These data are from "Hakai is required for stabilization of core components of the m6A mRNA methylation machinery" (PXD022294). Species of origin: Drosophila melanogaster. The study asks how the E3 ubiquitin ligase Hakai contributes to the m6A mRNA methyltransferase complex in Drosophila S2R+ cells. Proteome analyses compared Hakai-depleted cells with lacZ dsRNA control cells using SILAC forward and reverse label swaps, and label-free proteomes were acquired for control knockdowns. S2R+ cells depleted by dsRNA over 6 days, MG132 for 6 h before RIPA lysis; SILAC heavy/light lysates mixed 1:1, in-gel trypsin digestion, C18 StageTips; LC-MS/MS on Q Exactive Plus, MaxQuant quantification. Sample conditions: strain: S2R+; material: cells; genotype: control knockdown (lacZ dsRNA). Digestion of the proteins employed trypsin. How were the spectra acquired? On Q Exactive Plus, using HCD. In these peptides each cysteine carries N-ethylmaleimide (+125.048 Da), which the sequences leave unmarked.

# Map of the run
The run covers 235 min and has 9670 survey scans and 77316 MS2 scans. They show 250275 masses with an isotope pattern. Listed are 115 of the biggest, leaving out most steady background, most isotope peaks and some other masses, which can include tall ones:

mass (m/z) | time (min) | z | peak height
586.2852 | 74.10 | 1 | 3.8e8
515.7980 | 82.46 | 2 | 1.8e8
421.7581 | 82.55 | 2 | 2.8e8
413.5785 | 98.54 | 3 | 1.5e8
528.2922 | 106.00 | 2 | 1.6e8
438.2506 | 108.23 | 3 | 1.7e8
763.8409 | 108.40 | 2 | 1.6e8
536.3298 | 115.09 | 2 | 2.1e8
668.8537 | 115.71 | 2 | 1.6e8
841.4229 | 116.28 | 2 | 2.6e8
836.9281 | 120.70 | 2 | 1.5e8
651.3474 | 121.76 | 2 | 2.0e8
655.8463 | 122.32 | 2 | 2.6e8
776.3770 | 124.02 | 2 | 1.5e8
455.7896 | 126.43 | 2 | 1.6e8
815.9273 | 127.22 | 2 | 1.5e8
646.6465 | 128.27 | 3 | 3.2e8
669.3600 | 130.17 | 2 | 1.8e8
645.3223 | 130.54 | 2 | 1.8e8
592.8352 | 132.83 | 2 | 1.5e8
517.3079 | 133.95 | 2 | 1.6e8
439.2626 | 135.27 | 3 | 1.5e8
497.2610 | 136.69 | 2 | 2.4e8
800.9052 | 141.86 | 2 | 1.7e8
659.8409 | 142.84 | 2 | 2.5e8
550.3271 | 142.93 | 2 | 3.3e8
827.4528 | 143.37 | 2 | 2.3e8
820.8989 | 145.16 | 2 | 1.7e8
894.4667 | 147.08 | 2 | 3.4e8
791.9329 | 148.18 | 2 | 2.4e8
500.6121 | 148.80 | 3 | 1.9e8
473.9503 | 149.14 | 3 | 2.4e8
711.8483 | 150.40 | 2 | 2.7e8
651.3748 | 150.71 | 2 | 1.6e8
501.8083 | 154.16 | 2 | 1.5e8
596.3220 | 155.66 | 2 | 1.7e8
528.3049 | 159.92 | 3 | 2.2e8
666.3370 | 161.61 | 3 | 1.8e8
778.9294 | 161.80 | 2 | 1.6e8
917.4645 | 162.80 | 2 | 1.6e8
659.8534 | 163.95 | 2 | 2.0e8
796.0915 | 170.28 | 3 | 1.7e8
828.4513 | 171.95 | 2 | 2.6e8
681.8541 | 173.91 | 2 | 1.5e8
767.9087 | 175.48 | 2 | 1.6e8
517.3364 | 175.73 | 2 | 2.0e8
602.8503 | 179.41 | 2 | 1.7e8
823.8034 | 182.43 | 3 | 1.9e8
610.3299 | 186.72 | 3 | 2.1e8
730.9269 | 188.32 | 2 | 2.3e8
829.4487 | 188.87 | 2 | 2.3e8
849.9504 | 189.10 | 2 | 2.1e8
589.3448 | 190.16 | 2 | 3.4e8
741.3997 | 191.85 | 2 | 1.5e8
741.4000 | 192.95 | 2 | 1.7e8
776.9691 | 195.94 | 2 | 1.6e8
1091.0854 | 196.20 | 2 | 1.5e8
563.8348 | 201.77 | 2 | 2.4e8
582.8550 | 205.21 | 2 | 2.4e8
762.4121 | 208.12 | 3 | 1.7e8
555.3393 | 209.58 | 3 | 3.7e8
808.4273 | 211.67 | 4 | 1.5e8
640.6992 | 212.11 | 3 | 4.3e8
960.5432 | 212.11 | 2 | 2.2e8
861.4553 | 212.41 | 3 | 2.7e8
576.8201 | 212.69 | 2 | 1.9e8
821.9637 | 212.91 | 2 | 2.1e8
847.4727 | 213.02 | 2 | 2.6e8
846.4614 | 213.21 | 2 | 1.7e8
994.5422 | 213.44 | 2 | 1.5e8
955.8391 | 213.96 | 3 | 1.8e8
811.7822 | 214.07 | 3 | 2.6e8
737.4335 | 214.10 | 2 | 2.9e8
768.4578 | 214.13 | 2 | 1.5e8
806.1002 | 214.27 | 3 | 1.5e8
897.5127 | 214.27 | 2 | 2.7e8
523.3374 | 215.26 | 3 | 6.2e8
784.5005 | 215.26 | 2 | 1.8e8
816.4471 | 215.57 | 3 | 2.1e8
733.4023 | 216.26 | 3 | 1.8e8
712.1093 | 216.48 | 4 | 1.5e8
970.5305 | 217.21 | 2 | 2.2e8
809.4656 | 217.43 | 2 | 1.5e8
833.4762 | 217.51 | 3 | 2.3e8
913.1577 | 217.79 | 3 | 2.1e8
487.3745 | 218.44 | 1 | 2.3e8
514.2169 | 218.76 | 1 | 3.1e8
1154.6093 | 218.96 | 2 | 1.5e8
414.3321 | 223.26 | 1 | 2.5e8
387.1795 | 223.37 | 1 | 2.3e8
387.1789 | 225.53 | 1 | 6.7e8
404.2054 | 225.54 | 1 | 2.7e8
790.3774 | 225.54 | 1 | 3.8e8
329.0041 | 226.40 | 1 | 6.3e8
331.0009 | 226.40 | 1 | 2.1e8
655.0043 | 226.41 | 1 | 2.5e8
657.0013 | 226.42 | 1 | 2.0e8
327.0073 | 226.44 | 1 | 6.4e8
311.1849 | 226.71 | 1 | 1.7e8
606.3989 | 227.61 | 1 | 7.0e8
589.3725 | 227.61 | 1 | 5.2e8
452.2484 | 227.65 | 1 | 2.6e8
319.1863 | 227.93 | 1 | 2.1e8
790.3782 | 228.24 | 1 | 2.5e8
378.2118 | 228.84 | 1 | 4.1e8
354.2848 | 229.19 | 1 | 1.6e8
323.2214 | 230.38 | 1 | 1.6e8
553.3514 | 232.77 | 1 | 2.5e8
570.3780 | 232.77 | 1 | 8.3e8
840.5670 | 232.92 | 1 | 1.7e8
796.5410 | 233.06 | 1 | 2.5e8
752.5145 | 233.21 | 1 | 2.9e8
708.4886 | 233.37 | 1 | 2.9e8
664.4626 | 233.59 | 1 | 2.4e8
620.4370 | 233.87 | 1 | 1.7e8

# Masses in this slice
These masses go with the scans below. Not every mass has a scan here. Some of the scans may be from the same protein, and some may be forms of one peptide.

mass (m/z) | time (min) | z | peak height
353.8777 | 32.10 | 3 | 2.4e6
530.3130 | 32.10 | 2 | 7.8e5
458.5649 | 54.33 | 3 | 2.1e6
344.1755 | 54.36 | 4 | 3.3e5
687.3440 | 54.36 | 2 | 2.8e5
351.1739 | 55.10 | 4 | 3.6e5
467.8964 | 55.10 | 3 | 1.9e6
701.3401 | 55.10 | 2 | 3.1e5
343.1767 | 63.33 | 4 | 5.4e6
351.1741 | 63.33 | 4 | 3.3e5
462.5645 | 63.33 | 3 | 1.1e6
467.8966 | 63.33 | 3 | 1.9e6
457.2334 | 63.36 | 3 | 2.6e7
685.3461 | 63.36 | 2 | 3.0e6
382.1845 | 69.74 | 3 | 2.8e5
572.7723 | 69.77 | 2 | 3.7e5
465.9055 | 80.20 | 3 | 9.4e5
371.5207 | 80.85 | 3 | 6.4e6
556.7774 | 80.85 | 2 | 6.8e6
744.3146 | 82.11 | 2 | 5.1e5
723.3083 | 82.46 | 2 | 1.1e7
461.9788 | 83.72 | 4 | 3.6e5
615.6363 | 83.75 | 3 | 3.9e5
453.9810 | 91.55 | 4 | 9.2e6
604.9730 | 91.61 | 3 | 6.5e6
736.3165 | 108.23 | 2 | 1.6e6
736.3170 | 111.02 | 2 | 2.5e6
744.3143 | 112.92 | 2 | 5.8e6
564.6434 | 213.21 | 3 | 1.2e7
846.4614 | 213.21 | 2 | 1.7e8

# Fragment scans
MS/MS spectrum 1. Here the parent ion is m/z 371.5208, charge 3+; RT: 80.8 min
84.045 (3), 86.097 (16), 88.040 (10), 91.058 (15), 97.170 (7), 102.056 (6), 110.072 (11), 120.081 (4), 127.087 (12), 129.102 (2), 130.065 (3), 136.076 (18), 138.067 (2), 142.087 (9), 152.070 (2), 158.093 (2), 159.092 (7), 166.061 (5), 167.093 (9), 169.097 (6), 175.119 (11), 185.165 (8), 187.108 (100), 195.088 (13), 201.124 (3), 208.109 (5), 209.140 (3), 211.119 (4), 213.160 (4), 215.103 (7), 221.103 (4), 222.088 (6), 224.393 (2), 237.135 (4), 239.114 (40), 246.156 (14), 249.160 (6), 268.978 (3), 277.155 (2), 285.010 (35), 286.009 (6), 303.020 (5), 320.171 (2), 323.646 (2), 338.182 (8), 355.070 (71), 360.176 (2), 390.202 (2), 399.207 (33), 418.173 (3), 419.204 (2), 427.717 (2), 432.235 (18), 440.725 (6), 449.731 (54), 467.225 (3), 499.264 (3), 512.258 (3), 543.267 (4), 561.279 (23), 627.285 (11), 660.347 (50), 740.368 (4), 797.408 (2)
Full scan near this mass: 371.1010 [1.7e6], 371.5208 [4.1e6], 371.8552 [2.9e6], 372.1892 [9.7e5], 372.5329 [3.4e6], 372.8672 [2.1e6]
ID: DVTHVEWAR (very strong)
Source protein: Adenylyl cyclase-associated protein (capt, Q9VPX6)
What each peak is: [(84.045, "immonium E-H2O"), (88.040, "a1+"), (102.056, "immonium E"), (110.072, "immonium H"), (158.093, "y1-NH3+"), (159.092, "immonium W"), (175.119, "y1+"), (187.108, "a2+"), (201.124, "VT internal"), (208.109, "y3-NH3++"), (209.140, "HV-CO internal"), (211.119, "TH-CO internal"), (215.103, "b2+"), (221.103, "TH-H2O internal"), (237.135, "HV internal"), (239.114, "TH internal"), (246.156, "y2+"), (320.171, "VTH-H2O internal"), (338.182, "VTH internal"), (390.202, "y6-H2O++"), (399.207, "y6++"), (432.235, "y3+"), (440.725, "y7-H2O++"), (449.731, "y7++"), (467.225, "THVE internal"), (499.264, "y8++"), (543.267, "y4-H2O+"), (561.279, "y4+"), (660.347, "y5+"), (797.408, "y6+")]

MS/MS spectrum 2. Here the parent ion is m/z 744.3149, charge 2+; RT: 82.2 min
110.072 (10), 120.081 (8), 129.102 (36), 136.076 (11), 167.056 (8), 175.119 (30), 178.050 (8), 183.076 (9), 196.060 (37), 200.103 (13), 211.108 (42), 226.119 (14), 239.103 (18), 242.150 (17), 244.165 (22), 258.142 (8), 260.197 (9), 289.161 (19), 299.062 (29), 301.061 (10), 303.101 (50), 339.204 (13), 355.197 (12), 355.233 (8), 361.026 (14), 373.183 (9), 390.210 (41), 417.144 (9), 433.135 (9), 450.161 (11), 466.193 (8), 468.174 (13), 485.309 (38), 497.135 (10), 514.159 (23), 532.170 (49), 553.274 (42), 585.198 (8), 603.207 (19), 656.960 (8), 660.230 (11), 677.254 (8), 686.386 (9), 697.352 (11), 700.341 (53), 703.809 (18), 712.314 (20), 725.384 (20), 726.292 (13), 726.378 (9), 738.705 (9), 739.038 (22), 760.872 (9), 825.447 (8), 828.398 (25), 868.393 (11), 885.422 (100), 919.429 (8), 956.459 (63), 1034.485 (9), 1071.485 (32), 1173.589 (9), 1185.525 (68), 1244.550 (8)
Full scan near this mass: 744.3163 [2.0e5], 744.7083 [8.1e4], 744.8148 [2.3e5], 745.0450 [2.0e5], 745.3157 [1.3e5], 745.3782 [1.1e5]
ID: (+42.01)-EMNDAGQFYTNR (strong)
Source protein: Adenylyl cyclase-associated protein (capt, Q9VPX6)
What each peak is: [(120.081, "immonium F"), (136.076, "immonium Y"), (175.119, "y1+"), (289.161, "y2+"), (303.101, "b2+"), (373.183, "y3-NH3+"), (390.210, "y3+"), (417.144, "b3+"), (514.159, "b4-H2O+"), (532.170, "b4+"), (553.274, "y4+"), (585.198, "b5-H2O+"), (603.207, "b5+"), (660.230, "b6+"), (700.341, "y5+"), (828.398, "y6+"), (868.393, "y7-NH3+"), (885.422, "y7+"), (956.459, "y8+"), (1071.485, "y9+"), (1185.525, "y10+")]

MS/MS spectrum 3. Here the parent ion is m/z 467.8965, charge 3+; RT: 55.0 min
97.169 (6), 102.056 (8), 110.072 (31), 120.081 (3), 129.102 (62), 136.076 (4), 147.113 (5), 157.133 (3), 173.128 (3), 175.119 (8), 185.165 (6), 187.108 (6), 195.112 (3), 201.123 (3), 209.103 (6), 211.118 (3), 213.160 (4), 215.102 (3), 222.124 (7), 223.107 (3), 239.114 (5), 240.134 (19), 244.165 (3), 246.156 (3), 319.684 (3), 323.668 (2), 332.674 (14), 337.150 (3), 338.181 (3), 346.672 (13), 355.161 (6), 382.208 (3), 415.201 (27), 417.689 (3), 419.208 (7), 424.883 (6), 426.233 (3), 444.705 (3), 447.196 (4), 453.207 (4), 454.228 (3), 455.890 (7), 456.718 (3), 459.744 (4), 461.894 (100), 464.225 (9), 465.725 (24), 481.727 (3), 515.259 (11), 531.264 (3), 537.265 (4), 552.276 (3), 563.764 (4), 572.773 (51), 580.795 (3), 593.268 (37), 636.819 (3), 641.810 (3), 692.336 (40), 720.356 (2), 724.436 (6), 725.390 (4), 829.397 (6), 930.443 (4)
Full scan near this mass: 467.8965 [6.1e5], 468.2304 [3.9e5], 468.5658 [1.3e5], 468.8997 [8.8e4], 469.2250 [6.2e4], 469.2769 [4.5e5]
ID: EKDVTHVEW(+31.99)AR (strong)
Source protein: Adenylyl cyclase-associated protein (capt, Q9VPX6)
What each peak is: [(102.056, "a1+"), (110.072, "immonium H"), (173.128, "VT-CO internal"), (175.119, "y1+"), (187.108, "DV-CO internal"), (201.123, "VT internal"), (211.118, "TH-CO internal"), (215.102, "DV internal"), (239.114, "TH internal"), (240.134, "b2-H2O+"), (246.156, "y2+"), (338.181, "VTH internal"), (346.672, "y5++"), (355.161, "b3-H2O+"), (415.201, "y6++"), (424.883, "y10+++"), (447.196, "y3-NH3+"), (453.207, "DVTH internal"), (454.228, "b4-H2O+"), (456.718, "y7-H2O++"), (461.894, "precursor-H2O+++"), (464.225, "y3+"), (465.725, "y7++"), (515.259, "y8++"), (563.764, "y9-H2O++"), (572.773, "y9++"), (593.268, "y4+"), (636.819, "y10++"), (692.336, "y5+"), (829.397, "y6+"), (930.443, "y7+")]

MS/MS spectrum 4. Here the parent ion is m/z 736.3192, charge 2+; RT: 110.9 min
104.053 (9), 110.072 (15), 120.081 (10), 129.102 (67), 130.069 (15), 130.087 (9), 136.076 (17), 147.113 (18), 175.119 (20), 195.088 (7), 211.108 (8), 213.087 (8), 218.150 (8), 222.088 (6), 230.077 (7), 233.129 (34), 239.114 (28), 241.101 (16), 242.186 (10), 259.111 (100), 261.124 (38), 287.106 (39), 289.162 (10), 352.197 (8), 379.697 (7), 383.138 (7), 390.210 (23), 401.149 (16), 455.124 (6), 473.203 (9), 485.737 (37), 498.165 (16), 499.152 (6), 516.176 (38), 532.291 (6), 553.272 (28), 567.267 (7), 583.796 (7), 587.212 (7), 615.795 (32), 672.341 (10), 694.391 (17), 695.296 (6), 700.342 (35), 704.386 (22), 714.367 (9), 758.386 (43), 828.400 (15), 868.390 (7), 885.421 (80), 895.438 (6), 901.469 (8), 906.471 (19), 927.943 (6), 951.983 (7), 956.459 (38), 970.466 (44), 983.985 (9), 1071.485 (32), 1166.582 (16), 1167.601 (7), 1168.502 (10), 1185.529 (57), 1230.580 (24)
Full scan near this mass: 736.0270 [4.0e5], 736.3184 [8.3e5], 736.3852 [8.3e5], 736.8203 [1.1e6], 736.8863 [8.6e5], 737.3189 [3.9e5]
Against scan 2, this peptide measures about 15.99 Da lighter. Recurring here: scan 2's y3+, y4+, y5+, y6+, y7+, y8+, y9+ and y10+. Shifted by that mass: that scan's b2+ to 287.106, b3+ to 401.149, b4+ to 516.176, b5+ to 587.212.
ID: (+26.02)-EMNDAGQFYTNR (strong)
Source protein: Adenylyl cyclase-associated protein (capt, Q9VPX6)
What each peak is: [(104.053, "immonium M"), (120.081, "immonium F"), (136.076, "immonium Y"), (175.119, "y1+"), (230.077, "ND internal"), (259.111, "a2+"), (287.106, "b2+"), (289.162, "y2+"), (383.138, "b3-H2O+"), (390.210, "y3+"), (401.149, "b3+"), (498.165, "b4-H2O+"), (499.152, "b4-NH3+"), (516.176, "b4+"), (553.272, "y4+"), (587.212, "b5+"), (700.342, "y5+"), (828.400, "y6+"), (868.390, "y7-NH3+"), (885.421, "y7+"), (956.459, "y8+"), (1071.485, "y9+"), (1168.502, "y10-NH3+"), (1185.529, "y10+")]

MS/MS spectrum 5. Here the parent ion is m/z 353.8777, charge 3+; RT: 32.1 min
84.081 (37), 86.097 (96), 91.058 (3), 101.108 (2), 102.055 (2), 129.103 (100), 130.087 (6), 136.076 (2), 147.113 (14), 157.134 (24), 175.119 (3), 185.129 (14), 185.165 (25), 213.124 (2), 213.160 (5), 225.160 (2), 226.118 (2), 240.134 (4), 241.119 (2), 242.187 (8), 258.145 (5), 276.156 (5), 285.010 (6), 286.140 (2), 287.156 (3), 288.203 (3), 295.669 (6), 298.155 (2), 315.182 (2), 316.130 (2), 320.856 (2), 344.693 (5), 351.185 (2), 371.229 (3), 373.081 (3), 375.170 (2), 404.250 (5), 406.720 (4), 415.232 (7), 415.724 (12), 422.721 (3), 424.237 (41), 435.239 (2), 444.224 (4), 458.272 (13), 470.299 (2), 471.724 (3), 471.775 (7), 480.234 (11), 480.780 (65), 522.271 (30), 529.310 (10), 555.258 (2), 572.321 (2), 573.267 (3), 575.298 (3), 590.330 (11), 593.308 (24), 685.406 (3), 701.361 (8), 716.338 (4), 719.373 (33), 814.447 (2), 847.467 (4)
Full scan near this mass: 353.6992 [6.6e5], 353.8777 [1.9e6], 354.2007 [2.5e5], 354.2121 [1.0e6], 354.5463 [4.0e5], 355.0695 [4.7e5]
ID: VLKEWKEK (very strong)
Source protein: Adenylyl cyclase-associated protein (capt, Q9VPX6)
What each peak is: [(84.081, "immonium K-NH3"), (86.097, "immonium L/I"), (101.108, "immonium K"), (102.055, "immonium E"), (129.103, "y1-H2O+"), (130.087, "y1-NH3+"), (147.113, "y1+"), (185.165, "a2+"), (213.160, "b2+"), (242.187, "LK internal"), (258.145, "y2-H2O+"), (276.156, "y2+"), (287.156, "y4-NH3++"), (295.669, "y4++"), (315.182, "WK internal"), (316.130, "EW internal"), (320.856, "y7+++"), (351.185, "y5-H2O++"), (371.229, "LKE internal"), (404.250, "y3+"), (415.232, "y6-H2O++"), (415.724, "y6-NH3++"), (424.237, "y6++"), (444.224, "KEW internal"), (470.299, "b4+"), (471.775, "y7-H2O++"), (480.780, "y7++"), (572.321, "y4-H2O+"), (573.267, "EWKE internal"), (590.330, "y4+"), (701.361, "y5-H2O+"), (719.373, "y5+"), (847.467, "y6+")]

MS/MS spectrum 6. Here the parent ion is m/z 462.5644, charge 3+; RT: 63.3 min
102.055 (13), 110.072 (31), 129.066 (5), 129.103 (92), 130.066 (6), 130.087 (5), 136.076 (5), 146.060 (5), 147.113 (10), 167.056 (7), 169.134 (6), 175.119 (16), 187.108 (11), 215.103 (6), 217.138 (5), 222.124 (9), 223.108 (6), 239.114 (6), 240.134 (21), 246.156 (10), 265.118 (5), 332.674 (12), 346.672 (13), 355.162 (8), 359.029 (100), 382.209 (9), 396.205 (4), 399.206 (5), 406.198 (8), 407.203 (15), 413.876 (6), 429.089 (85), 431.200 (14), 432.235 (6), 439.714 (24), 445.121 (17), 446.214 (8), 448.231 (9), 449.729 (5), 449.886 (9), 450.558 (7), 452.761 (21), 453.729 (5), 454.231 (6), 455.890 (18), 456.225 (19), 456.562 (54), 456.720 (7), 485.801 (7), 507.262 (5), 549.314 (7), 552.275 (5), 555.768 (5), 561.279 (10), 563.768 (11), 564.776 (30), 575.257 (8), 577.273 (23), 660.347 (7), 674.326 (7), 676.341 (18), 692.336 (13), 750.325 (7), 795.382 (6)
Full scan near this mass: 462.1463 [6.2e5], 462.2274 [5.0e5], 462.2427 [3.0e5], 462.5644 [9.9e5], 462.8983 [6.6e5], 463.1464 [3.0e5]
Relative to scan 3, the neutral mass is about 16.00 Da lighter. Shared peaks include that scan's y1+ and y2+. Moved by the same mass, divided by the ion's charge: that scan's y3+ to 448.231, y4+ to 577.273, y5+ to 676.341, y6++ to 407.203, y8++ to 507.262.
ID: EKDVTHVEW(+15.99)AR (moderate)
Source protein: Adenylyl cyclase-associated protein (capt, Q9VPX6), if the peptide is right
What each peak is: [(102.055, "a1+"), (110.072, "immonium H"), (175.119, "y1+"), (240.134, "b2-H2O+"), (246.156, "y2+"), (346.672, "b6-H2O++"), (355.162, "b3-H2O+"), (396.205, "b7-H2O++"), (407.203, "y6++"), (431.200, "y3-NH3+"), (448.231, "y3+"), (454.231, "b4-H2O+"), (456.562, "precursor-H2O+++"), (507.262, "y8++"), (555.768, "y9-H2O++"), (564.776, "y9++"), (577.273, "y4+"), (676.341, "y5+"), (692.336, "b6-H2O+")]

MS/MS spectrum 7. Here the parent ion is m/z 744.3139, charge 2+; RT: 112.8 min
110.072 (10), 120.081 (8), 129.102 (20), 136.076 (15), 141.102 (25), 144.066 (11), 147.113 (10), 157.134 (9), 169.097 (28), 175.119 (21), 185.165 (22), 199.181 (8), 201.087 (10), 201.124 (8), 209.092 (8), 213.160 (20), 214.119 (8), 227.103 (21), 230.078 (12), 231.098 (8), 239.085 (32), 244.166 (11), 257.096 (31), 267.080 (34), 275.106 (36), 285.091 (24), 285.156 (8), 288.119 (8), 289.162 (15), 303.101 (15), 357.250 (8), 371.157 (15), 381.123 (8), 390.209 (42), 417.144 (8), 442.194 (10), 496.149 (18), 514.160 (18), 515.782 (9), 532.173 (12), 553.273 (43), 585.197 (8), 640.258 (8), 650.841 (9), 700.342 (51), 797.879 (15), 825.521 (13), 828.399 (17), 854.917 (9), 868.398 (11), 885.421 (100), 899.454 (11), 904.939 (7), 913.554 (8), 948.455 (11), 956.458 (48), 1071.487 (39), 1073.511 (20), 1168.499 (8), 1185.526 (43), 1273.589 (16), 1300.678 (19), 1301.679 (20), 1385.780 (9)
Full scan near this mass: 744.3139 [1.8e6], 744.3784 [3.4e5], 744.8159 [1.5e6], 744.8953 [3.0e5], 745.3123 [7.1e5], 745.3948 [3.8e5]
Against scan 4, this peptide measures about 15.99 Da heavier. Shared peaks include that scan's y3+, y4+, y5+, y6+, y7+, y8+, y9+ and y10+. Shifted by that mass: scan 4's b2+ to 303.101, b3+ to 417.144, b4+ to 532.173.
ID: (+26.02)-EM(+15.99)NDAGQFYTNR (strong)
Source protein: Adenylyl cyclase-associated protein (capt, Q9VPX6)
What each peak is: [(120.081, "immonium F"), (136.076, "immonium Y"), (175.119, "y1+"), (230.078, "ND internal"), (275.106, "a2+"), (285.091, "b2-H2O+"), (289.162, "y2+"), (303.101, "b2+"), (390.209, "y3+"), (417.144, "b3+"), (514.160, "b4-H2O+"), (532.173, "b4+"), (553.273, "y4+"), (585.197, "b5-H2O+"), (700.342, "y5+"), (828.399, "y6+"), (868.398, "y7-NH3+"), (885.421, "y7+"), (956.458, "y8+"), (1071.487, "y9+"), (1168.499, "y10-NH3+"), (1185.526, "y10+")]

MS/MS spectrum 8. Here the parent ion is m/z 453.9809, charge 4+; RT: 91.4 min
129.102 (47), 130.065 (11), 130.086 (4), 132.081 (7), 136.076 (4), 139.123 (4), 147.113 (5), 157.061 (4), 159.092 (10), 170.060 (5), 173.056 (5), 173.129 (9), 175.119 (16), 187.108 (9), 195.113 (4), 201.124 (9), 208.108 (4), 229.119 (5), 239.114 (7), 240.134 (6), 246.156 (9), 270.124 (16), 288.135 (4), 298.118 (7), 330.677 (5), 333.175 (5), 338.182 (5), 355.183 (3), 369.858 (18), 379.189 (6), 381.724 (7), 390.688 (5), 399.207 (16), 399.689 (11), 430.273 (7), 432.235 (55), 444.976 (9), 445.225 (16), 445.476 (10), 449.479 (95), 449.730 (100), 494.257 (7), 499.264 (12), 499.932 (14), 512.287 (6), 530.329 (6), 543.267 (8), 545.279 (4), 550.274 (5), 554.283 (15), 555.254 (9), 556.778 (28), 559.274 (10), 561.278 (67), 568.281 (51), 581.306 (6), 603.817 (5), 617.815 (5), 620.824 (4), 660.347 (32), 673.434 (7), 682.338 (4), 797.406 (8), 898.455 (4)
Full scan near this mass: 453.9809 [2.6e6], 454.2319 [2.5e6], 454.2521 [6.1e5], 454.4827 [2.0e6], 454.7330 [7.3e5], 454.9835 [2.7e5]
Against scan 1, this peptide measures about 700.35 Da heavier. Recurring here: that scan's y2+, y3+, y4+, y5+, y6+, y6++, y7++ and y8++.
ID: EWKEKDVTHVEWAR (very strong)
Source protein: Adenylyl cyclase-associated protein (capt, Q9VPX6)
What each peak is: [(159.092, "immonium W"), (173.129, "VT-CO internal"), (175.119, "y1+"), (201.124, "VT internal"), (208.108, "y3-NH3++"), (229.119, "VE internal"), (239.114, "TH internal"), (246.156, "y2+"), (288.135, "a2+"), (298.118, "b2-H2O+"), (330.677, "y5++"), (333.175, "y8+++"), (338.182, "VTH internal"), (399.207, "y6++"), (399.689, "b6-H2O++"), (432.235, "y3+"), (449.479, "precursor-H2O++++"), (449.730, "y7++"), (499.264, "y8++"), (499.932, "y12+++"), (543.267, "y4-H2O+"), (555.254, "b4-H2O+"), (556.778, "y9++"), (561.278, "y4+"), (568.281, "b9-H2O++"), (617.815, "b10-H2O++"), (620.824, "y10++"), (660.347, "y5+"), (682.338, "b11-H2O++"), (797.406, "y6+"), (898.455, "y7+")]

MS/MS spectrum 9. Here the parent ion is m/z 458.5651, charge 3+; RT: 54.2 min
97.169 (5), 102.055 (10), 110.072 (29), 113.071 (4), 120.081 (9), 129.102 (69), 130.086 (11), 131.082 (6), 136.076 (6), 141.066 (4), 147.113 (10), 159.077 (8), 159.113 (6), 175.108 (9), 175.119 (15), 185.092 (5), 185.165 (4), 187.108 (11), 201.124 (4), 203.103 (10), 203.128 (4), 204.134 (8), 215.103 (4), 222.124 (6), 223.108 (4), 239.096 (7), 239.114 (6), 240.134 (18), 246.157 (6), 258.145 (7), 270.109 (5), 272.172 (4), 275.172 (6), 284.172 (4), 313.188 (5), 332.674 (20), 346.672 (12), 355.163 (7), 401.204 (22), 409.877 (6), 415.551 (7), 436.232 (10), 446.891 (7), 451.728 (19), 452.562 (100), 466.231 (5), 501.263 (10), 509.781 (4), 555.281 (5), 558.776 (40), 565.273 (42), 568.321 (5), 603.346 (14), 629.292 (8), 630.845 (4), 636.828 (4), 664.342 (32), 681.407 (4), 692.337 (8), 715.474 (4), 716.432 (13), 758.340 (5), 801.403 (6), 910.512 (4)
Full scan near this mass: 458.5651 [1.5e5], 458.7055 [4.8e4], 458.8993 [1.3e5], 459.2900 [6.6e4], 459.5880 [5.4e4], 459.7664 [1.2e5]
Against scan 3, this peptide measures about 27.99 Da lighter. Recurring here: scan 3's y1+ and y2+. Shifted by that mass, divided by the ion's charge: scan 3's y3+ to 436.232, y4+ to 565.273, y5+ to 664.342, y5++ to 332.674, y6+ to 801.403.
ID: EKDVTHVEW(+3.99)AR (strong)
Source protein: Adenylyl cyclase-associated protein (capt, Q9VPX6)
What each peak is: [(102.055, "a1+"), (110.072, "immonium H"), (175.119, "y1+"), (187.108, "DV-CO internal"), (201.124, "VT internal"), (215.103, "DV internal"), (239.114, "TH internal"), (240.134, "b2-H2O+"), (246.157, "y2+"), (258.145, "b2+"), (332.674, "y5++"), (346.672, "b6-H2O++"), (355.163, "b3-H2O+"), (401.204, "y6++"), (415.551, "y10+++"), (436.232, "y3+"), (451.728, "y7++"), (452.562, "precursor-H2O+++"), (501.263, "y8++"), (555.281, "b5-H2O+"), (558.776, "y9++"), (565.273, "y4+"), (664.342, "y5+"), (692.337, "b6-H2O+"), (801.403, "y6+")]

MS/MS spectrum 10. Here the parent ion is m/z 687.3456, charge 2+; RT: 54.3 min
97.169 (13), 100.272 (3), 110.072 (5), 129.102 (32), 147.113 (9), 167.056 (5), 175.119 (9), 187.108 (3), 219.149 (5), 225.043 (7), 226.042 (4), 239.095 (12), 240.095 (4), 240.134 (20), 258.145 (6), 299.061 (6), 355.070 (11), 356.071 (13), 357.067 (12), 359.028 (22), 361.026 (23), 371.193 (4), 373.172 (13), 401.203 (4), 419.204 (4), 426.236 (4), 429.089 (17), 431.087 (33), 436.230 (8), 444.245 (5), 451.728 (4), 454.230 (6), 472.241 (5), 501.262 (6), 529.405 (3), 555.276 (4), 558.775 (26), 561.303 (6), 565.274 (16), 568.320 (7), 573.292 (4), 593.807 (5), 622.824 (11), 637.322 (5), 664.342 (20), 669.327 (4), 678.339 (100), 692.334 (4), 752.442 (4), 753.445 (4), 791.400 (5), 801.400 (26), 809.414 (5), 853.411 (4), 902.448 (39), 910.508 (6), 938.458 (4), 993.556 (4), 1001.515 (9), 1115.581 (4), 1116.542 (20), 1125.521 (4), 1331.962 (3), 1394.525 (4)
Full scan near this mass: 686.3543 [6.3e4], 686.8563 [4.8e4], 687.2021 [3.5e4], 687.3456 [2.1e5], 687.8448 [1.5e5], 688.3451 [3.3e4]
The same neutral mass as scan 9, at another charge and at about the same time. Recurring here: scan 9's y3+, y4+, y5+, y6+, y6++, y7++, y8++ and y9++.
ID: EKDVTHVEW(+3.99)AR (strong)
Source protein: Adenylyl cyclase-associated protein (capt, Q9VPX6)
What each peak is: [(110.072, "immonium H"), (175.119, "y1+"), (240.134, "b2-H2O+"), (258.145, "b2+"), (373.172, "b3+"), (401.203, "y6++"), (419.204, "y3-NH3+"), (436.230, "y3+"), (444.245, "a4+"), (451.728, "y7++"), (454.230, "b4-H2O+"), (472.241, "b4+"), (501.262, "y8++"), (555.276, "b5-H2O+"), (558.775, "y9++"), (565.274, "y4+"), (573.292, "b5+"), (622.824, "y10++"), (664.342, "y5+"), (678.339, "precursor-H2O++"), (692.334, "b6-H2O+"), (791.400, "b7-H2O+"), (801.400, "y6+"), (809.414, "b7+"), (902.448, "y7+"), (938.458, "b8+"), (1001.515, "y8+"), (1116.542, "y9+")]

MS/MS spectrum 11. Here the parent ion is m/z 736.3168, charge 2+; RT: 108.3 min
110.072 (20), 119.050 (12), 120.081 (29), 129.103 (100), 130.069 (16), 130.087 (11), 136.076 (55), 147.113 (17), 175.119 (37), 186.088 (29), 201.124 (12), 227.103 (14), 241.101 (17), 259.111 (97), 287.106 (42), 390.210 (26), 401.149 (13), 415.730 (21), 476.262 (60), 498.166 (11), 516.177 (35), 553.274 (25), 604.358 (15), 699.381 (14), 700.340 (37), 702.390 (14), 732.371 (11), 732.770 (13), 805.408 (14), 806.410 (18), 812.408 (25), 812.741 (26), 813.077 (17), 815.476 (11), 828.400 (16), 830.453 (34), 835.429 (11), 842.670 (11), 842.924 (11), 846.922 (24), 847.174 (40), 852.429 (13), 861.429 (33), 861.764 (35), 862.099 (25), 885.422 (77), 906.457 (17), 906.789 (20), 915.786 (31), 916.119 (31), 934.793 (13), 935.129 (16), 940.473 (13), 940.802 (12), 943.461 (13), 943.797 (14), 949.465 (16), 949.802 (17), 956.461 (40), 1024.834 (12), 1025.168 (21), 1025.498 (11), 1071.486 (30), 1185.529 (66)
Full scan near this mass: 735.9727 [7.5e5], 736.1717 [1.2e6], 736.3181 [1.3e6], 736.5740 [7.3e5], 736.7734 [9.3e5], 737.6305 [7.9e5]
Same precursor as scan 4, but 3 min earlier. Recurring here: scan 4's y3+, y4+, y5+, y6+, y7+, y8+, y9+ and y10+.
ID: (+26.02)-EMNDAGQFYTNR (strong)
Source protein: Adenylyl cyclase-associated protein (capt, Q9VPX6)
What each peak is: [(120.081, "immonium F"), (136.076, "immonium Y"), (175.119, "y1+"), (259.111, "a2+"), (287.106, "b2+"), (390.210, "y3+"), (401.149, "b3+"), (498.166, "b4-H2O+"), (516.177, "b4+"), (553.274, "y4+"), (700.340, "y5+"), (828.400, "y6+"), (885.422, "y7+"), (956.461, "y8+"), (1071.486, "y9+"), (1185.529, "y10+")]

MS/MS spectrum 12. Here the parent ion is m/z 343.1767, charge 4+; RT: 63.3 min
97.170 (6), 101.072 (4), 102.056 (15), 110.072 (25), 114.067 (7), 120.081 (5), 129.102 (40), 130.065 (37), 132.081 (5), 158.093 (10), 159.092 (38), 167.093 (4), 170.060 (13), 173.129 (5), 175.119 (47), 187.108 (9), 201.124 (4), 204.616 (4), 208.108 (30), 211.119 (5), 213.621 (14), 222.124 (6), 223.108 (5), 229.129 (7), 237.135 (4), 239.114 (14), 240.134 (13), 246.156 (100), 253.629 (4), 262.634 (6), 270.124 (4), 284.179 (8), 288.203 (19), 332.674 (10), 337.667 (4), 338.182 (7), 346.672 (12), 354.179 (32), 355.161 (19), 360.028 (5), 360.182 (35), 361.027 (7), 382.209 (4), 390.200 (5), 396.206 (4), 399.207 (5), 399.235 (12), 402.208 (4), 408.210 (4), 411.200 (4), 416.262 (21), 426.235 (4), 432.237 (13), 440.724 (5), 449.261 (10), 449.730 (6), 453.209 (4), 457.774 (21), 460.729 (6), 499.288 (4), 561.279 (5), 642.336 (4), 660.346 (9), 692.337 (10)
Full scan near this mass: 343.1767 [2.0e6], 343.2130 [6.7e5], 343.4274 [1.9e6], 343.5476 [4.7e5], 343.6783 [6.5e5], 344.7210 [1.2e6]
Relative to scan 9, the neutral mass is about 4.00 Da lighter. Recurring here: scan 9's y1+ and y2+. Moved by the same mass, divided by the ion's charge: scan 9's y3+ to 432.237, y4+ to 561.279, y5+ to 660.346, y6++ to 399.207, y7++ to 449.730.
ID: EKDVTHVEWAR (very strong)
Source protein: Adenylyl cyclase-associated protein (capt, Q9VPX6)
What each peak is: [(102.056, "a1+"), (110.072, "immonium H"), (158.093, "y1-NH3+"), (159.092, "immonium W"), (173.129, "VT-CO internal"), (175.119, "y1+"), (201.124, "VT internal"), (208.108, "y3-NH3++"), (211.119, "TH-CO internal"), (229.129, "y2-NH3+"), (237.135, "HV internal"), (239.114, "TH internal"), (240.134, "b2-H2O+"), (246.156, "y2+"), (338.182, "VTH internal"), (346.672, "b6-H2O++"), (355.161, "b3-H2O+"), (390.200, "y6-H2O++"), (396.206, "b7-H2O++"), (399.207, "y6++"), (432.237, "y3+"), (440.724, "y7-H2O++"), (449.730, "y7++"), (453.209, "DVTH internal"), (460.729, "b8-H2O++"), (561.279, "y4+"), (642.336, "y5-H2O+"), (660.346, "y5+"), (692.337, "b6-H2O+")]

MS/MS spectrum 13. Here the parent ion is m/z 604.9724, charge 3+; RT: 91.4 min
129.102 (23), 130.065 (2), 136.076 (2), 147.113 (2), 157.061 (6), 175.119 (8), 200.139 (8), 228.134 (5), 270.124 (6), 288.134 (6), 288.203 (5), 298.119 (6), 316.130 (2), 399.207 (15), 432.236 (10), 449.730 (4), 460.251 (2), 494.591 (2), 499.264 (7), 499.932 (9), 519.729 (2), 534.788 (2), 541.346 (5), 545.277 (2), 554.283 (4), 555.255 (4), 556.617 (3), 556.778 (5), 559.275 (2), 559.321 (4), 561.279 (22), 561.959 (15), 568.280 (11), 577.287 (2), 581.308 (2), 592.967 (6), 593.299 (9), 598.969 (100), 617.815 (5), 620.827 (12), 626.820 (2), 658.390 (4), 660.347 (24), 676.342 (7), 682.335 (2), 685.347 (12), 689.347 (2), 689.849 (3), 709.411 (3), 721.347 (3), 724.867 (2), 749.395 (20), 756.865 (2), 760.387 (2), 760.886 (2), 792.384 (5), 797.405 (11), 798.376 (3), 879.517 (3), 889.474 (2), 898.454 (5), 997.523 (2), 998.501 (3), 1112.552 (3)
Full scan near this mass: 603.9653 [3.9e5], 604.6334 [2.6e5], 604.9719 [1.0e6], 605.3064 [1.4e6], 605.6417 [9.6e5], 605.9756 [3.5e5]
The same neutral mass as scan 8, in a different charge state and at about the same time. Recurring here: scan 8's y6+, y6++, y7+, y7++, y8++, y9++, y10++ and y12+++.
ID: EWKEKDVTHVEWAR (very strong)
Source protein: Adenylyl cyclase-associated protein (capt, Q9VPX6)
What each peak is: [(175.119, "y1+"), (288.134, "a2+"), (298.119, "b2-H2O+"), (316.130, "b2+"), (399.207, "y6++"), (432.236, "y3+"), (449.730, "y7++"), (499.264, "y8++"), (499.932, "y12+++"), (555.255, "b4-H2O+"), (556.778, "y9++"), (561.279, "y4+"), (561.959, "y13+++"), (568.280, "b9-H2O++"), (577.287, "b9++"), (598.969, "precursor-H2O+++"), (617.815, "b10-H2O++"), (620.827, "y10++"), (626.820, "b10++"), (660.347, "y5+"), (676.342, "y11-H2O++"), (682.335, "b11-H2O++"), (685.347, "y11++"), (749.395, "y12++"), (797.405, "y6+"), (798.376, "b6-H2O+"), (898.454, "y7+"), (997.523, "y8+"), (998.501, "b8-H2O+"), (1112.552, "y9+")]

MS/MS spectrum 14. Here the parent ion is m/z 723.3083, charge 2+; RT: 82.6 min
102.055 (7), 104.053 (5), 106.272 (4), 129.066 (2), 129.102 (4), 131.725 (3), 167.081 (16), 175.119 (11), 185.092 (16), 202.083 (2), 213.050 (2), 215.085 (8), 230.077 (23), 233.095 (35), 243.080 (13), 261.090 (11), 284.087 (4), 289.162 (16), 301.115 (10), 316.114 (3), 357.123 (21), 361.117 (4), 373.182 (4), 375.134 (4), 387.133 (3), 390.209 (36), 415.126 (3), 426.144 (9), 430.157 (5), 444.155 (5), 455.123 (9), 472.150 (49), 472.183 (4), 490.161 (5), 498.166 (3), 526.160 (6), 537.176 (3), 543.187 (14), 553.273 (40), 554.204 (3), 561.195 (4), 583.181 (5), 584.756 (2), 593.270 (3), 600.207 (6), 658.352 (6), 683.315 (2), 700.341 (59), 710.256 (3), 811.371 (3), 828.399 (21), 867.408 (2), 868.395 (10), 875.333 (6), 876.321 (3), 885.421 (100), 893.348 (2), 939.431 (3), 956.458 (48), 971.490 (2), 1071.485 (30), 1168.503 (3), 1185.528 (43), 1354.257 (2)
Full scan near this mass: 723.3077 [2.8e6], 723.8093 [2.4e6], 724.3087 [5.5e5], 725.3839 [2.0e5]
Compared with scan 11, this peptide measures about 26.02 Da lighter. Recurring here: that scan's y3+, y4+, y5+, y6+, y7+, y8+, y9+ and y10+. Shifted by that mass: scan 11's b2+ to 261.090, b3+ to 375.134, b4+ to 490.161.
ID: EMNDAGQFYTNR (very strong)
Source protein: Adenylyl cyclase-associated protein (capt, Q9VPX6)
What each peak is: [(102.055, "a1+"), (104.053, "immonium M"), (129.066, "AG internal"), (175.119, "y1+"), (202.083, "ND-CO internal"), (230.077, "ND internal"), (233.095, "a2+"), (243.080, "b2-H2O+"), (261.090, "b2+"), (289.162, "y2+"), (301.115, "NDA internal"), (357.123, "b3-H2O+"), (361.117, "MND internal"), (373.182, "y3-NH3+"), (375.134, "b3+"), (390.209, "y3+"), (472.150, "b4-H2O+"), (490.161, "b4+"), (543.187, "b5-H2O+"), (553.273, "y4+"), (561.195, "b5+"), (584.756, "y10-NH3++"), (593.270, "y10++"), (600.207, "b6-H2O+"), (683.315, "y5-NH3+"), (700.341, "y5+"), (811.371, "y6-NH3+"), (828.399, "y6+"), (867.408, "y7-H2O+"), (868.395, "y7-NH3+"), (875.333, "b8-H2O+"), (876.321, "b8-NH3+"), (885.421, "y7+"), (893.348, "b8+"), (939.431, "y8-NH3+"), (956.458, "y8+"), (1071.485, "y9+"), (1168.503, "y10-NH3+"), (1185.528, "y10+")]

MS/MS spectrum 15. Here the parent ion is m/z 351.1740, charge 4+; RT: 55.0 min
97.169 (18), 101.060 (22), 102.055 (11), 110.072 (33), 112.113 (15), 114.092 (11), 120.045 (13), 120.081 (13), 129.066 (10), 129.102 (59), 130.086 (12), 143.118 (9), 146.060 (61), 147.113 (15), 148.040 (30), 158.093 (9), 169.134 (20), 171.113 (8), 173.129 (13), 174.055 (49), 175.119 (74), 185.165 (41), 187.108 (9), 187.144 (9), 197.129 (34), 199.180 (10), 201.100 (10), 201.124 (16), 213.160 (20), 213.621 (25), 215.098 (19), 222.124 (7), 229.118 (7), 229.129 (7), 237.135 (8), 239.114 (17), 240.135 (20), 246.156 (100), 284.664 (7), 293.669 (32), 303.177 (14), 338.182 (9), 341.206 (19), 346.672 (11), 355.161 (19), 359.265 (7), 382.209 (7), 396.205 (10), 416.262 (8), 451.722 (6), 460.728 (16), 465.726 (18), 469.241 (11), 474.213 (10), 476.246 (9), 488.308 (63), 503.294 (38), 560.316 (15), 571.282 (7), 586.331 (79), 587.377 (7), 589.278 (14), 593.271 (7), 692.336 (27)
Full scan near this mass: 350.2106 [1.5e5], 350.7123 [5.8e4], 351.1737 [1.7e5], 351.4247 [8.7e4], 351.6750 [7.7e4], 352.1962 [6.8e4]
Same neutral mass as scan 3, at another charge and at about the same time. Shared peaks include scan 3's y1+, y2+, y4+, y5+, y5++ and y7++.
ID: EKDVTHVEW(+31.99)AR (strong)
Source protein: Adenylyl cyclase-associated protein (capt, Q9VPX6)
What each peak is: [(102.055, "a1+"), (110.072, "immonium H"), (158.093, "y1-NH3+"), (175.119, "y1+"), (229.129, "y2-NH3+"), (240.135, "b2-H2O+"), (246.156, "y2+"), (338.182, "VTH internal"), (346.672, "y5++"), (355.161, "b3-H2O+"), (396.205, "b7-H2O++"), (460.728, "b8-H2O++"), (465.726, "y7++"), (593.271, "y4+"), (692.336, "y5+")]

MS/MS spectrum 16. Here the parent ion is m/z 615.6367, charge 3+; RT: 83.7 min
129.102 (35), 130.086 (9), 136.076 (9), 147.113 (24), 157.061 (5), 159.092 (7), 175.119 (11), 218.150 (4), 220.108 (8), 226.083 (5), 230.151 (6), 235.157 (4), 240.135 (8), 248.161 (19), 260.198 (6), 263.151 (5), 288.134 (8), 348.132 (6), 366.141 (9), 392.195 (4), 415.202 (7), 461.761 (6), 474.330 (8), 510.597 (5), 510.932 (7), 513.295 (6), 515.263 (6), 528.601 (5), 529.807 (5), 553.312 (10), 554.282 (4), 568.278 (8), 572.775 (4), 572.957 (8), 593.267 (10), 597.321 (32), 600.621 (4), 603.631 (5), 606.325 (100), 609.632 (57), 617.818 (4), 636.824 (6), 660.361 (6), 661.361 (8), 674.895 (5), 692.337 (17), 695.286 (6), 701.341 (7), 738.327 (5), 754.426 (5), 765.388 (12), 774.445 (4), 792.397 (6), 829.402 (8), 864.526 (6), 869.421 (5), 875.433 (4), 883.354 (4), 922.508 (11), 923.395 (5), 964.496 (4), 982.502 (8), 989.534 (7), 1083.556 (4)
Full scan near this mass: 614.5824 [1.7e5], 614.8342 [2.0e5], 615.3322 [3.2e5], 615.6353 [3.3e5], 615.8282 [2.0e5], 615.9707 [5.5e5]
Against scan 13, this peptide measures about 31.99 Da heavier. The peaks in common include scan 13's y1+. Moved by the same mass, divided by the ion's charge: that scan's y4+ to 593.267, y5+ to 692.337, y6+ to 829.402, y6++ to 415.202, y8++ to 515.263.
ID: EWKEKDVTHVEW(+31.99)AR (strong)
Source protein: Adenylyl cyclase-associated protein (capt, Q9VPX6)
What each peak is: [(159.092, "immonium W"), (175.119, "y1+"), (288.134, "a2+"), (415.202, "y6++"), (510.597, "y12+++"), (510.932, "y12+++ isotope"), (515.263, "y8++"), (568.278, "b9-H2O++"), (572.775, "y9++"), (593.267, "y4+"), (609.632, "precursor-H2O+++"), (617.818, "b10-H2O++"), (636.824, "y10++"), (692.337, "y5+"), (701.341, "y11++"), (765.388, "y12++"), (829.402, "y6+")]

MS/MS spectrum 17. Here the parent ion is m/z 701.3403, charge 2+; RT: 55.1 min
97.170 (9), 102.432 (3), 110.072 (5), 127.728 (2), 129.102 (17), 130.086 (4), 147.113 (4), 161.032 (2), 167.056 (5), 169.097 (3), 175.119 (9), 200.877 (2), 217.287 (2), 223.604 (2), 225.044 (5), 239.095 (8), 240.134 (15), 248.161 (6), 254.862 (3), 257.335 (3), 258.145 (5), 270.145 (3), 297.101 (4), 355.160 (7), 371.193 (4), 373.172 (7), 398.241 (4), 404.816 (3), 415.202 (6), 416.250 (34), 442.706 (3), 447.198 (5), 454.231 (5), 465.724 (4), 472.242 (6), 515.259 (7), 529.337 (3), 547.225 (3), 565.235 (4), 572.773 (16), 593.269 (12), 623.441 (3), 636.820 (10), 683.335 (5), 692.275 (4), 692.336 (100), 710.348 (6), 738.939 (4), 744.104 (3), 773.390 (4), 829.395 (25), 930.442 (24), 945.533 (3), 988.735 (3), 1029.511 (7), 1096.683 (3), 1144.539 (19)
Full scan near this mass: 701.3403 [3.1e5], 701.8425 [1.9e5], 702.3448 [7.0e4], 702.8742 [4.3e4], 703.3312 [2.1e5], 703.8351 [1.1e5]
The same neutral mass as scan 15, in a different charge state and at about the same time. Recurring here: scan 15's y1+, y4+, y5+ and y7++.
ID: EKDVTHVEW(+31.99)AR (strong)
Source protein: Adenylyl cyclase-associated protein (capt, Q9VPX6)
What each peak is: [(110.072, "immonium H"), (175.119, "y1+"), (240.134, "b2-H2O+"), (258.145, "b2+"), (355.160, "b3-H2O+"), (373.172, "b3+"), (415.202, "y6++"), (447.198, "y3-NH3+"), (454.231, "b4-H2O+"), (465.724, "y7++"), (472.242, "b4+"), (515.259, "y8++"), (572.773, "y9++"), (593.269, "y4+"), (636.820, "y10++"), (692.336, "y5+"), (710.348, "b6+"), (829.395, "y6+"), (930.442, "y7+"), (1029.511, "y8+"), (1144.539, "y9+")]

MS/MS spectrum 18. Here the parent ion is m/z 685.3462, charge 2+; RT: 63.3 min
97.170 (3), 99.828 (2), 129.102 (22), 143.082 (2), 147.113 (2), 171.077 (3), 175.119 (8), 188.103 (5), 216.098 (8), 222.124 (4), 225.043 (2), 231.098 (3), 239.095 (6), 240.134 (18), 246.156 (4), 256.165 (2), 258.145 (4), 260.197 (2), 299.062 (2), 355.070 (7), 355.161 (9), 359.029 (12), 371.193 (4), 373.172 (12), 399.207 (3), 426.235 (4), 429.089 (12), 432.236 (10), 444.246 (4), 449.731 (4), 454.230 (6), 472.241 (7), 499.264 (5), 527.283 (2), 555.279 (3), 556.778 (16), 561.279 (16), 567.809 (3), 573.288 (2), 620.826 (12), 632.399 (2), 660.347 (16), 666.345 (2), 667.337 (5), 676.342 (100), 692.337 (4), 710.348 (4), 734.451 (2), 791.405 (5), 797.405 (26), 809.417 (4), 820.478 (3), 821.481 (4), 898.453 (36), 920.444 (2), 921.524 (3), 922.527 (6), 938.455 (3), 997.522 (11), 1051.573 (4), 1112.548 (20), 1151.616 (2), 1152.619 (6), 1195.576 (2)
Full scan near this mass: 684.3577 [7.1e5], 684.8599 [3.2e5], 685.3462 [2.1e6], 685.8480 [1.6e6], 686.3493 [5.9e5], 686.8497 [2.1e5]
The same neutral mass as scan 12, at another charge and at about the same time. The peaks in common include scan 12's y1+, y2+, y3+, y4+, y5+, y6++ and y7++.
ID: EKDVTHVEWAR (very strong)
Source protein: Adenylyl cyclase-associated protein (capt, Q9VPX6)
What each peak is: [(175.119, "y1+"), (240.134, "b2-H2O+"), (246.156, "y2+"), (258.145, "b2+"), (355.161, "b3-H2O+"), (373.172, "b3+"), (399.207, "y6++"), (432.236, "y3+"), (444.246, "a4+"), (449.731, "y7++"), (454.230, "b4-H2O+"), (472.241, "b4+"), (499.264, "y8++"), (555.279, "b5-H2O+"), (556.778, "y9++"), (561.279, "y4+"), (573.288, "b5+"), (620.826, "y10++"), (660.347, "y5+"), (676.342, "precursor-H2O++"), (692.337, "b6-H2O+"), (710.348, "b6+"), (791.405, "b7-H2O+"), (797.405, "y6+"), (809.417, "b7+"), (898.453, "y7+"), (920.444, "b8-H2O+"), (938.455, "b8+"), (997.522, "y8+"), (1112.548, "y9+"), (1195.576, "b10+")]
Apparently also in the isolation window: NTTETSTSSVVIK (2+, m/z 683.86): y1+ 147.113, b2+ 216.098, y2+ 260.197, y6+ 632.399, y8+ 820.478, y9+ 921.524, y11+ 1151.616

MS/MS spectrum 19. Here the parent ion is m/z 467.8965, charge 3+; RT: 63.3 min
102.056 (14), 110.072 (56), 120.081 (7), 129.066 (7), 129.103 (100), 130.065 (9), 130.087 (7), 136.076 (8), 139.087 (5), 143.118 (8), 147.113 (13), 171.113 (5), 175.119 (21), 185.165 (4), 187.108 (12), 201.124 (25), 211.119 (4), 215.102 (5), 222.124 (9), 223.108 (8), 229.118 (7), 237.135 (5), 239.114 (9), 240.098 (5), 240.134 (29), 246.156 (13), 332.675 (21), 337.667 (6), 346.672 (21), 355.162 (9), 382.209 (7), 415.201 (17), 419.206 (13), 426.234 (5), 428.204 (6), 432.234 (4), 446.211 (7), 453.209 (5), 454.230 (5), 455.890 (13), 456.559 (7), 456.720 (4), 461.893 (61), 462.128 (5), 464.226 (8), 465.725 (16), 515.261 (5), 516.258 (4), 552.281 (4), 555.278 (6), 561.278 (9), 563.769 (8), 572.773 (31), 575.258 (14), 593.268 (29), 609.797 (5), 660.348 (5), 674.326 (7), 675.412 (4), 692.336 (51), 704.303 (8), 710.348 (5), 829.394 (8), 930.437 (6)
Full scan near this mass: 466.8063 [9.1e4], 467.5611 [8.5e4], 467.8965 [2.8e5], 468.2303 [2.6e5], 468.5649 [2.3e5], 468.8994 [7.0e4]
Same precursor as scan 3, but 8 min later. The peaks in common include that scan's y5+, y5++, y6+, y6++, y7+, y7++, y8++ and y9++.
ID: EKDVTHVEW(+31.99)AR (strong)
Source protein: Adenylyl cyclase-associated protein (capt, Q9VPX6)
What each peak is: [(102.056, "a1+"), (110.072, "immonium H"), (175.119, "y1+"), (187.108, "DV-CO internal"), (201.124, "VT internal"), (211.119, "TH-CO internal"), (215.102, "DV internal"), (229.118, "VE internal"), (237.135, "HV internal"), (239.114, "TH internal"), (240.134, "b2-H2O+"), (246.156, "y2+"), (337.667, "y5-H2O++"), (346.672, "y5++"), (355.162, "b3-H2O+"), (415.201, "y6++"), (446.211, "y3-H2O+"), (453.209, "DVTH internal"), (454.230, "b4-H2O+"), (456.720, "y7-H2O++"), (461.893, "precursor-H2O+++"), (464.226, "y3+"), (465.725, "y7++"), (515.261, "y8++"), (555.278, "b5-H2O+"), (563.769, "y9-H2O++"), (572.773, "y9++"), (575.258, "y4-H2O+"), (593.268, "y4+"), (674.326, "y5-H2O+"), (692.336, "y5+"), (710.348, "b6+"), (829.394, "y6+"), (930.437, "y7+")]

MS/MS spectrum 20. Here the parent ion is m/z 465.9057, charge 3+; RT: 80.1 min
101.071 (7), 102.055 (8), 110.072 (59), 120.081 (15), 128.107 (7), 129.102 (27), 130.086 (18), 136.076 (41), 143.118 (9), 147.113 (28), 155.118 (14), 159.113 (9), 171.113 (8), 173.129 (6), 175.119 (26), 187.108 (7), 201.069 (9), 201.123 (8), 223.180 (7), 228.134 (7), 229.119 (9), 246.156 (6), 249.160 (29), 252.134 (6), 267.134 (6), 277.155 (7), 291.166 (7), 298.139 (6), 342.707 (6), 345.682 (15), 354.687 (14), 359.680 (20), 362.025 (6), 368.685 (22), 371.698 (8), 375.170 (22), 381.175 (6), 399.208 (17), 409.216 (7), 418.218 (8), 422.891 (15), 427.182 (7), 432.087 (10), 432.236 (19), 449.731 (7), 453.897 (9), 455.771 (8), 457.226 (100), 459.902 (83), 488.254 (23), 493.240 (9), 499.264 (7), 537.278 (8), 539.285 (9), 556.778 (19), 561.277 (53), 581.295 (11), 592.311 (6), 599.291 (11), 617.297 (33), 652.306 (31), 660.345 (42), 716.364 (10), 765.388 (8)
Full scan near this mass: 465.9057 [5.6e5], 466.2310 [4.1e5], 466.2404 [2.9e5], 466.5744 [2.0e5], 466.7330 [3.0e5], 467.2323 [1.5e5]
Relative to scan 18, this peptide measures about 26.02 Da heavier. The peaks in common include that scan's y2+, y3+, y4+, y5+, y6++, y7++, y8++ and y9++.
ID: (+26.02)-EKDVTHVEWAR (moderate)
Source protein: Adenylyl cyclase-associated protein (capt, Q9VPX6), if the peptide is right
What each peak is: [(102.055, "immonium E"), (110.072, "immonium H"), (175.119, "y1+"), (246.156, "y2+"), (267.134, "b2-NH3+"), (359.680, "b6-H2O++"), (368.685, "b6++"), (381.175, "b3-H2O+"), (399.208, "y6++"), (409.216, "b7-H2O++"), (418.218, "b7++"), (432.236, "y3+"), (449.731, "y7++"), (459.902, "precursor-H2O+++"), (499.264, "y8++"), (556.778, "y9++"), (561.277, "y4+"), (581.295, "b5-H2O+"), (660.345, "y5+")]

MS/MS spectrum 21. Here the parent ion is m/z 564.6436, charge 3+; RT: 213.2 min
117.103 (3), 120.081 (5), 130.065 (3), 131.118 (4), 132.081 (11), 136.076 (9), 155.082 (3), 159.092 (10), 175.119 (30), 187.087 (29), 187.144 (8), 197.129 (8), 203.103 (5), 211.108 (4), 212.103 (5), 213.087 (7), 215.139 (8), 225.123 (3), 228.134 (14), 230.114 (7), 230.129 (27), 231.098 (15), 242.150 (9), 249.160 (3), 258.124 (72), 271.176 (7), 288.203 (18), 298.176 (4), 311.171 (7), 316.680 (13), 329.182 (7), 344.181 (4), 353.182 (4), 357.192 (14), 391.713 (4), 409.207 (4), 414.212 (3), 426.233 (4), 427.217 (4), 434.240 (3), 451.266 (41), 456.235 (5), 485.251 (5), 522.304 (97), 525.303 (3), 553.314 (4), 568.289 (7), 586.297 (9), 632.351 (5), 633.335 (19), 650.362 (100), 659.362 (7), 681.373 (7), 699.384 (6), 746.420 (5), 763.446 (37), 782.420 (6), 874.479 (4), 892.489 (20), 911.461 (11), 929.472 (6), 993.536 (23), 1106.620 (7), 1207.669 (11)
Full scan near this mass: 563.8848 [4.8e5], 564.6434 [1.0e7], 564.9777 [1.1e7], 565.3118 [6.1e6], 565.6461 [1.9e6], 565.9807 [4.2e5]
ID: AWVQTLTELQAYIR (very strong)
Source protein: Adenylyl cyclase-associated protein (capt, Q9VPX6)
What each peak is: [(136.076, "immonium Y"), (159.092, "immonium W"), (175.119, "y1+"), (187.144, "TL-CO internal"), (197.129, "TL-H2O internal"), (203.103, "TE-CO internal"), (212.103, "QT-H2O internal"), (213.087, "TE-H2O internal"), (215.139, "TL internal"), (228.134, "VQ internal"), (230.114, "QT internal"), (230.129, "a2+"), (231.098, "TE internal"), (242.150, "LQ internal"), (258.124, "b2+"), (271.176, "y2-NH3+"), (288.203, "y2+"), (311.171, "VQT-H2O internal"), (329.182, "VQT internal"), (344.181, "LTE internal"), (357.192, "b3+"), (414.212, "WVQ internal"), (434.240, "y3-NH3+"), (451.266, "y3+"), (485.251, "b4+"), (522.304, "y4+"), (568.289, "b5-H2O+"), (586.297, "b5+"), (633.335, "y5-NH3+"), (650.362, "y5+"), (659.362, "y11-H2O++"), (681.373, "b6-H2O+"), (699.384, "b6+"), (746.420, "y6-NH3+"), (763.446, "y6+"), (782.420, "b7-H2O+"), (874.479, "y7-H2O+"), (892.489, "y7+"), (911.461, "b8-H2O+"), (929.472, "b8+"), (993.536, "y8+"), (1106.620, "y9+"), (1207.669, "y10+")]

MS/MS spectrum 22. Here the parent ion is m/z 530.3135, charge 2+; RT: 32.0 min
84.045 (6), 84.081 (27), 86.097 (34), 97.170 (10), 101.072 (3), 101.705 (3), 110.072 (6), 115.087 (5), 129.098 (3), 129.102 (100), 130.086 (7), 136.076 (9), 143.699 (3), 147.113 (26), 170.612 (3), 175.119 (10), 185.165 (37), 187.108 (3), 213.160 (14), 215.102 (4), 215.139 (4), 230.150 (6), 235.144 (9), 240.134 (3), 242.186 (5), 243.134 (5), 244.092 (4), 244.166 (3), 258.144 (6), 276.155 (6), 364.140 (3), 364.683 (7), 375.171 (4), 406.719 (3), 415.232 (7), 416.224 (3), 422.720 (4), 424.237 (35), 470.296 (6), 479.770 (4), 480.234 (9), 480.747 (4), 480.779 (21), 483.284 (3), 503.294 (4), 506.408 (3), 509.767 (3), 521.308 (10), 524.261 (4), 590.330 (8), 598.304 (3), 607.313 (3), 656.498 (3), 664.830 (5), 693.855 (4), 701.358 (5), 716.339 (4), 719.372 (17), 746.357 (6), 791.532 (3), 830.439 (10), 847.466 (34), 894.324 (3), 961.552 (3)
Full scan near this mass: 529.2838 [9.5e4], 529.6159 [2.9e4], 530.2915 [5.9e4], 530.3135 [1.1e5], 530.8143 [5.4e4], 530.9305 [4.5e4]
Same neutral mass as scan 5, at another charge and at about the same time. Recurring here: that scan's b4+, y1+, y2+, y4+, y5+, y6+, y6++ and y7++.
ID: VLKEWKEK (very strong)
Source protein: Adenylyl cyclase-associated protein (capt, Q9VPX6)
What each peak is: [(84.045, "immonium E-H2O"), (84.081, "immonium K-NH3"), (86.097, "immonium L/I"), (129.102, "y1-H2O+"), (130.086, "y1-NH3+"), (147.113, "y1+"), (185.165, "a2+"), (213.160, "b2+"), (242.186, "LK internal"), (258.144, "y2-H2O+"), (276.155, "y2+"), (415.232, "y6-H2O++"), (424.237, "y6++"), (470.296, "b4+"), (480.779, "y7++"), (521.308, "precursor-H2O++"), (590.330, "y4+"), (701.358, "y5-H2O+"), (719.372, "y5+"), (830.439, "y6-NH3+"), (847.466, "y6+")]

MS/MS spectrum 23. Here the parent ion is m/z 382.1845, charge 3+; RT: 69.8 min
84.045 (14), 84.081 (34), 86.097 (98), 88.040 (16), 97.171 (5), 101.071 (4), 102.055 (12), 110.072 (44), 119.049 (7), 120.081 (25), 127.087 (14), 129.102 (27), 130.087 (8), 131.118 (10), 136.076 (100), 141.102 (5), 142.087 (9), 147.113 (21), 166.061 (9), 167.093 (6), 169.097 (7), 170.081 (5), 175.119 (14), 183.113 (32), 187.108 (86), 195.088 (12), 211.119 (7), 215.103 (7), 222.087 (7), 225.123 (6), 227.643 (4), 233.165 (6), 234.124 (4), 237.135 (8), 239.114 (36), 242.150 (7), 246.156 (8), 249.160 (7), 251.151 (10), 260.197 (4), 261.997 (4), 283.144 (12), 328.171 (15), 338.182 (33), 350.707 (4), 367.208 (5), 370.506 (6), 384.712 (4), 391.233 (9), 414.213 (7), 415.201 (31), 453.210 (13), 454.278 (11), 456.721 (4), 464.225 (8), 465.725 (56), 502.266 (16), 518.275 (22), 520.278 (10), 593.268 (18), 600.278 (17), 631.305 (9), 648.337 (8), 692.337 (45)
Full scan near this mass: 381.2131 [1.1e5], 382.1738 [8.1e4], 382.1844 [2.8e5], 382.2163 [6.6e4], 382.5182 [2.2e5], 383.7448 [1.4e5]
Compared with scan 1, the neutral mass is about 31.99 Da heavier. Shared peaks include that scan's b2+, y1+ and y2+. Moved by the same mass, divided by the ion's charge: that scan's y3+ to 464.225, y4+ to 593.268, y5+ to 692.337, y6++ to 415.201, y7++ to 465.725.
ID: DVTHVEW(+31.99)AR (strong)
Source protein: Adenylyl cyclase-associated protein (capt, Q9VPX6)
What each peak is: [(84.045, "immonium E-H2O"), (88.040, "a1+"), (102.055, "immonium E"), (110.072, "immonium H"), (175.119, "y1+"), (187.108, "a2+"), (215.103, "b2+"), (246.156, "y2+"), (338.182, "VTH internal"), (415.201, "y6++"), (453.210, "b4+"), (456.721, "y7-H2O++"), (464.225, "y3+"), (465.725, "y7++"), (593.268, "y4+"), (692.337, "y5+")]

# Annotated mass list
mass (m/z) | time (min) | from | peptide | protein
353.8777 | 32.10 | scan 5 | VLKEWKEK | capt
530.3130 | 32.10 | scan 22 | VLKEWKEK | capt
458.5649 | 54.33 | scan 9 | EKDVTHVEW(+3.99)AR | capt
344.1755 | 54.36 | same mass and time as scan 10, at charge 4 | EKDVTHVEW(+3.99)AR | capt
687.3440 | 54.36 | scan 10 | EKDVTHVEW(+3.99)AR | capt
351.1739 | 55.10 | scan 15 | EKDVTHVEW(+31.99)AR | capt
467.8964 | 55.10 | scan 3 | EKDVTHVEW(+31.99)AR | capt
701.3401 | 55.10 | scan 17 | EKDVTHVEW(+31.99)AR | capt
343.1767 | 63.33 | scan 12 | EKDVTHVEWAR | capt
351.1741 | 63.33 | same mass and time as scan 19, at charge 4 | EKDVTHVEW(+31.99)AR | capt
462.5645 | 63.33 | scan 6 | EKDVTHVEW(+15.99)AR (uncertain) | capt, if the peptide is right
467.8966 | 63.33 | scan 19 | EKDVTHVEW(+31.99)AR | capt
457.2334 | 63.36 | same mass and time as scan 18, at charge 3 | EKDVTHVEWAR | capt
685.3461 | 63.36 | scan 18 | EKDVTHVEWAR | capt
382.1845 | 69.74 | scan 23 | DVTHVEW(+31.99)AR | capt
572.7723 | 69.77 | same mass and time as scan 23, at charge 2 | DVTHVEW(+31.99)AR | capt
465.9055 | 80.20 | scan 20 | (+26.02)-EKDVTHVEWAR (uncertain) | capt, if the peptide is right
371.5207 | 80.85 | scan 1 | DVTHVEWAR | capt
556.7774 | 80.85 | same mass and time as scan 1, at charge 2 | DVTHVEWAR | capt
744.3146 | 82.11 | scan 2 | (+42.01)-EMNDAGQFYTNR | capt
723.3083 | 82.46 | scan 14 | EMNDAGQFYTNR | capt
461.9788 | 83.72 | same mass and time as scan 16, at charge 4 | EWKEKDVTHVEW(+31.99)AR | capt
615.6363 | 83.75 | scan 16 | EWKEKDVTHVEW(+31.99)AR | capt
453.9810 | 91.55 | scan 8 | EWKEKDVTHVEWAR | capt
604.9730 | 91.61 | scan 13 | EWKEKDVTHVEWAR | capt
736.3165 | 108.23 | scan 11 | (+26.02)-EMNDAGQFYTNR | capt
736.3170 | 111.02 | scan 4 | (+26.02)-EMNDAGQFYTNR | capt
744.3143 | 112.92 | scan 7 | (+26.02)-EM(+15.99)NDAGQFYTNR | capt
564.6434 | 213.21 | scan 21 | AWVQTLTELQAYIR | capt
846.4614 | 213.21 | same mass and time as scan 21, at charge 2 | AWVQTLTELQAYIR | capt

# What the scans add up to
- Scans 1, 2, 3, 4, 5, 7, 8, 9, 10, 11, 12, 13, 14, 15, 16, 17, 18, 19, 21, 22 and 23: 6 peptides of Adenylyl cyclase-associated protein (capt, Q9VPX6). These scans cover residues 474-516 of its 783 residues. Scans 6 and 20 may belong here too.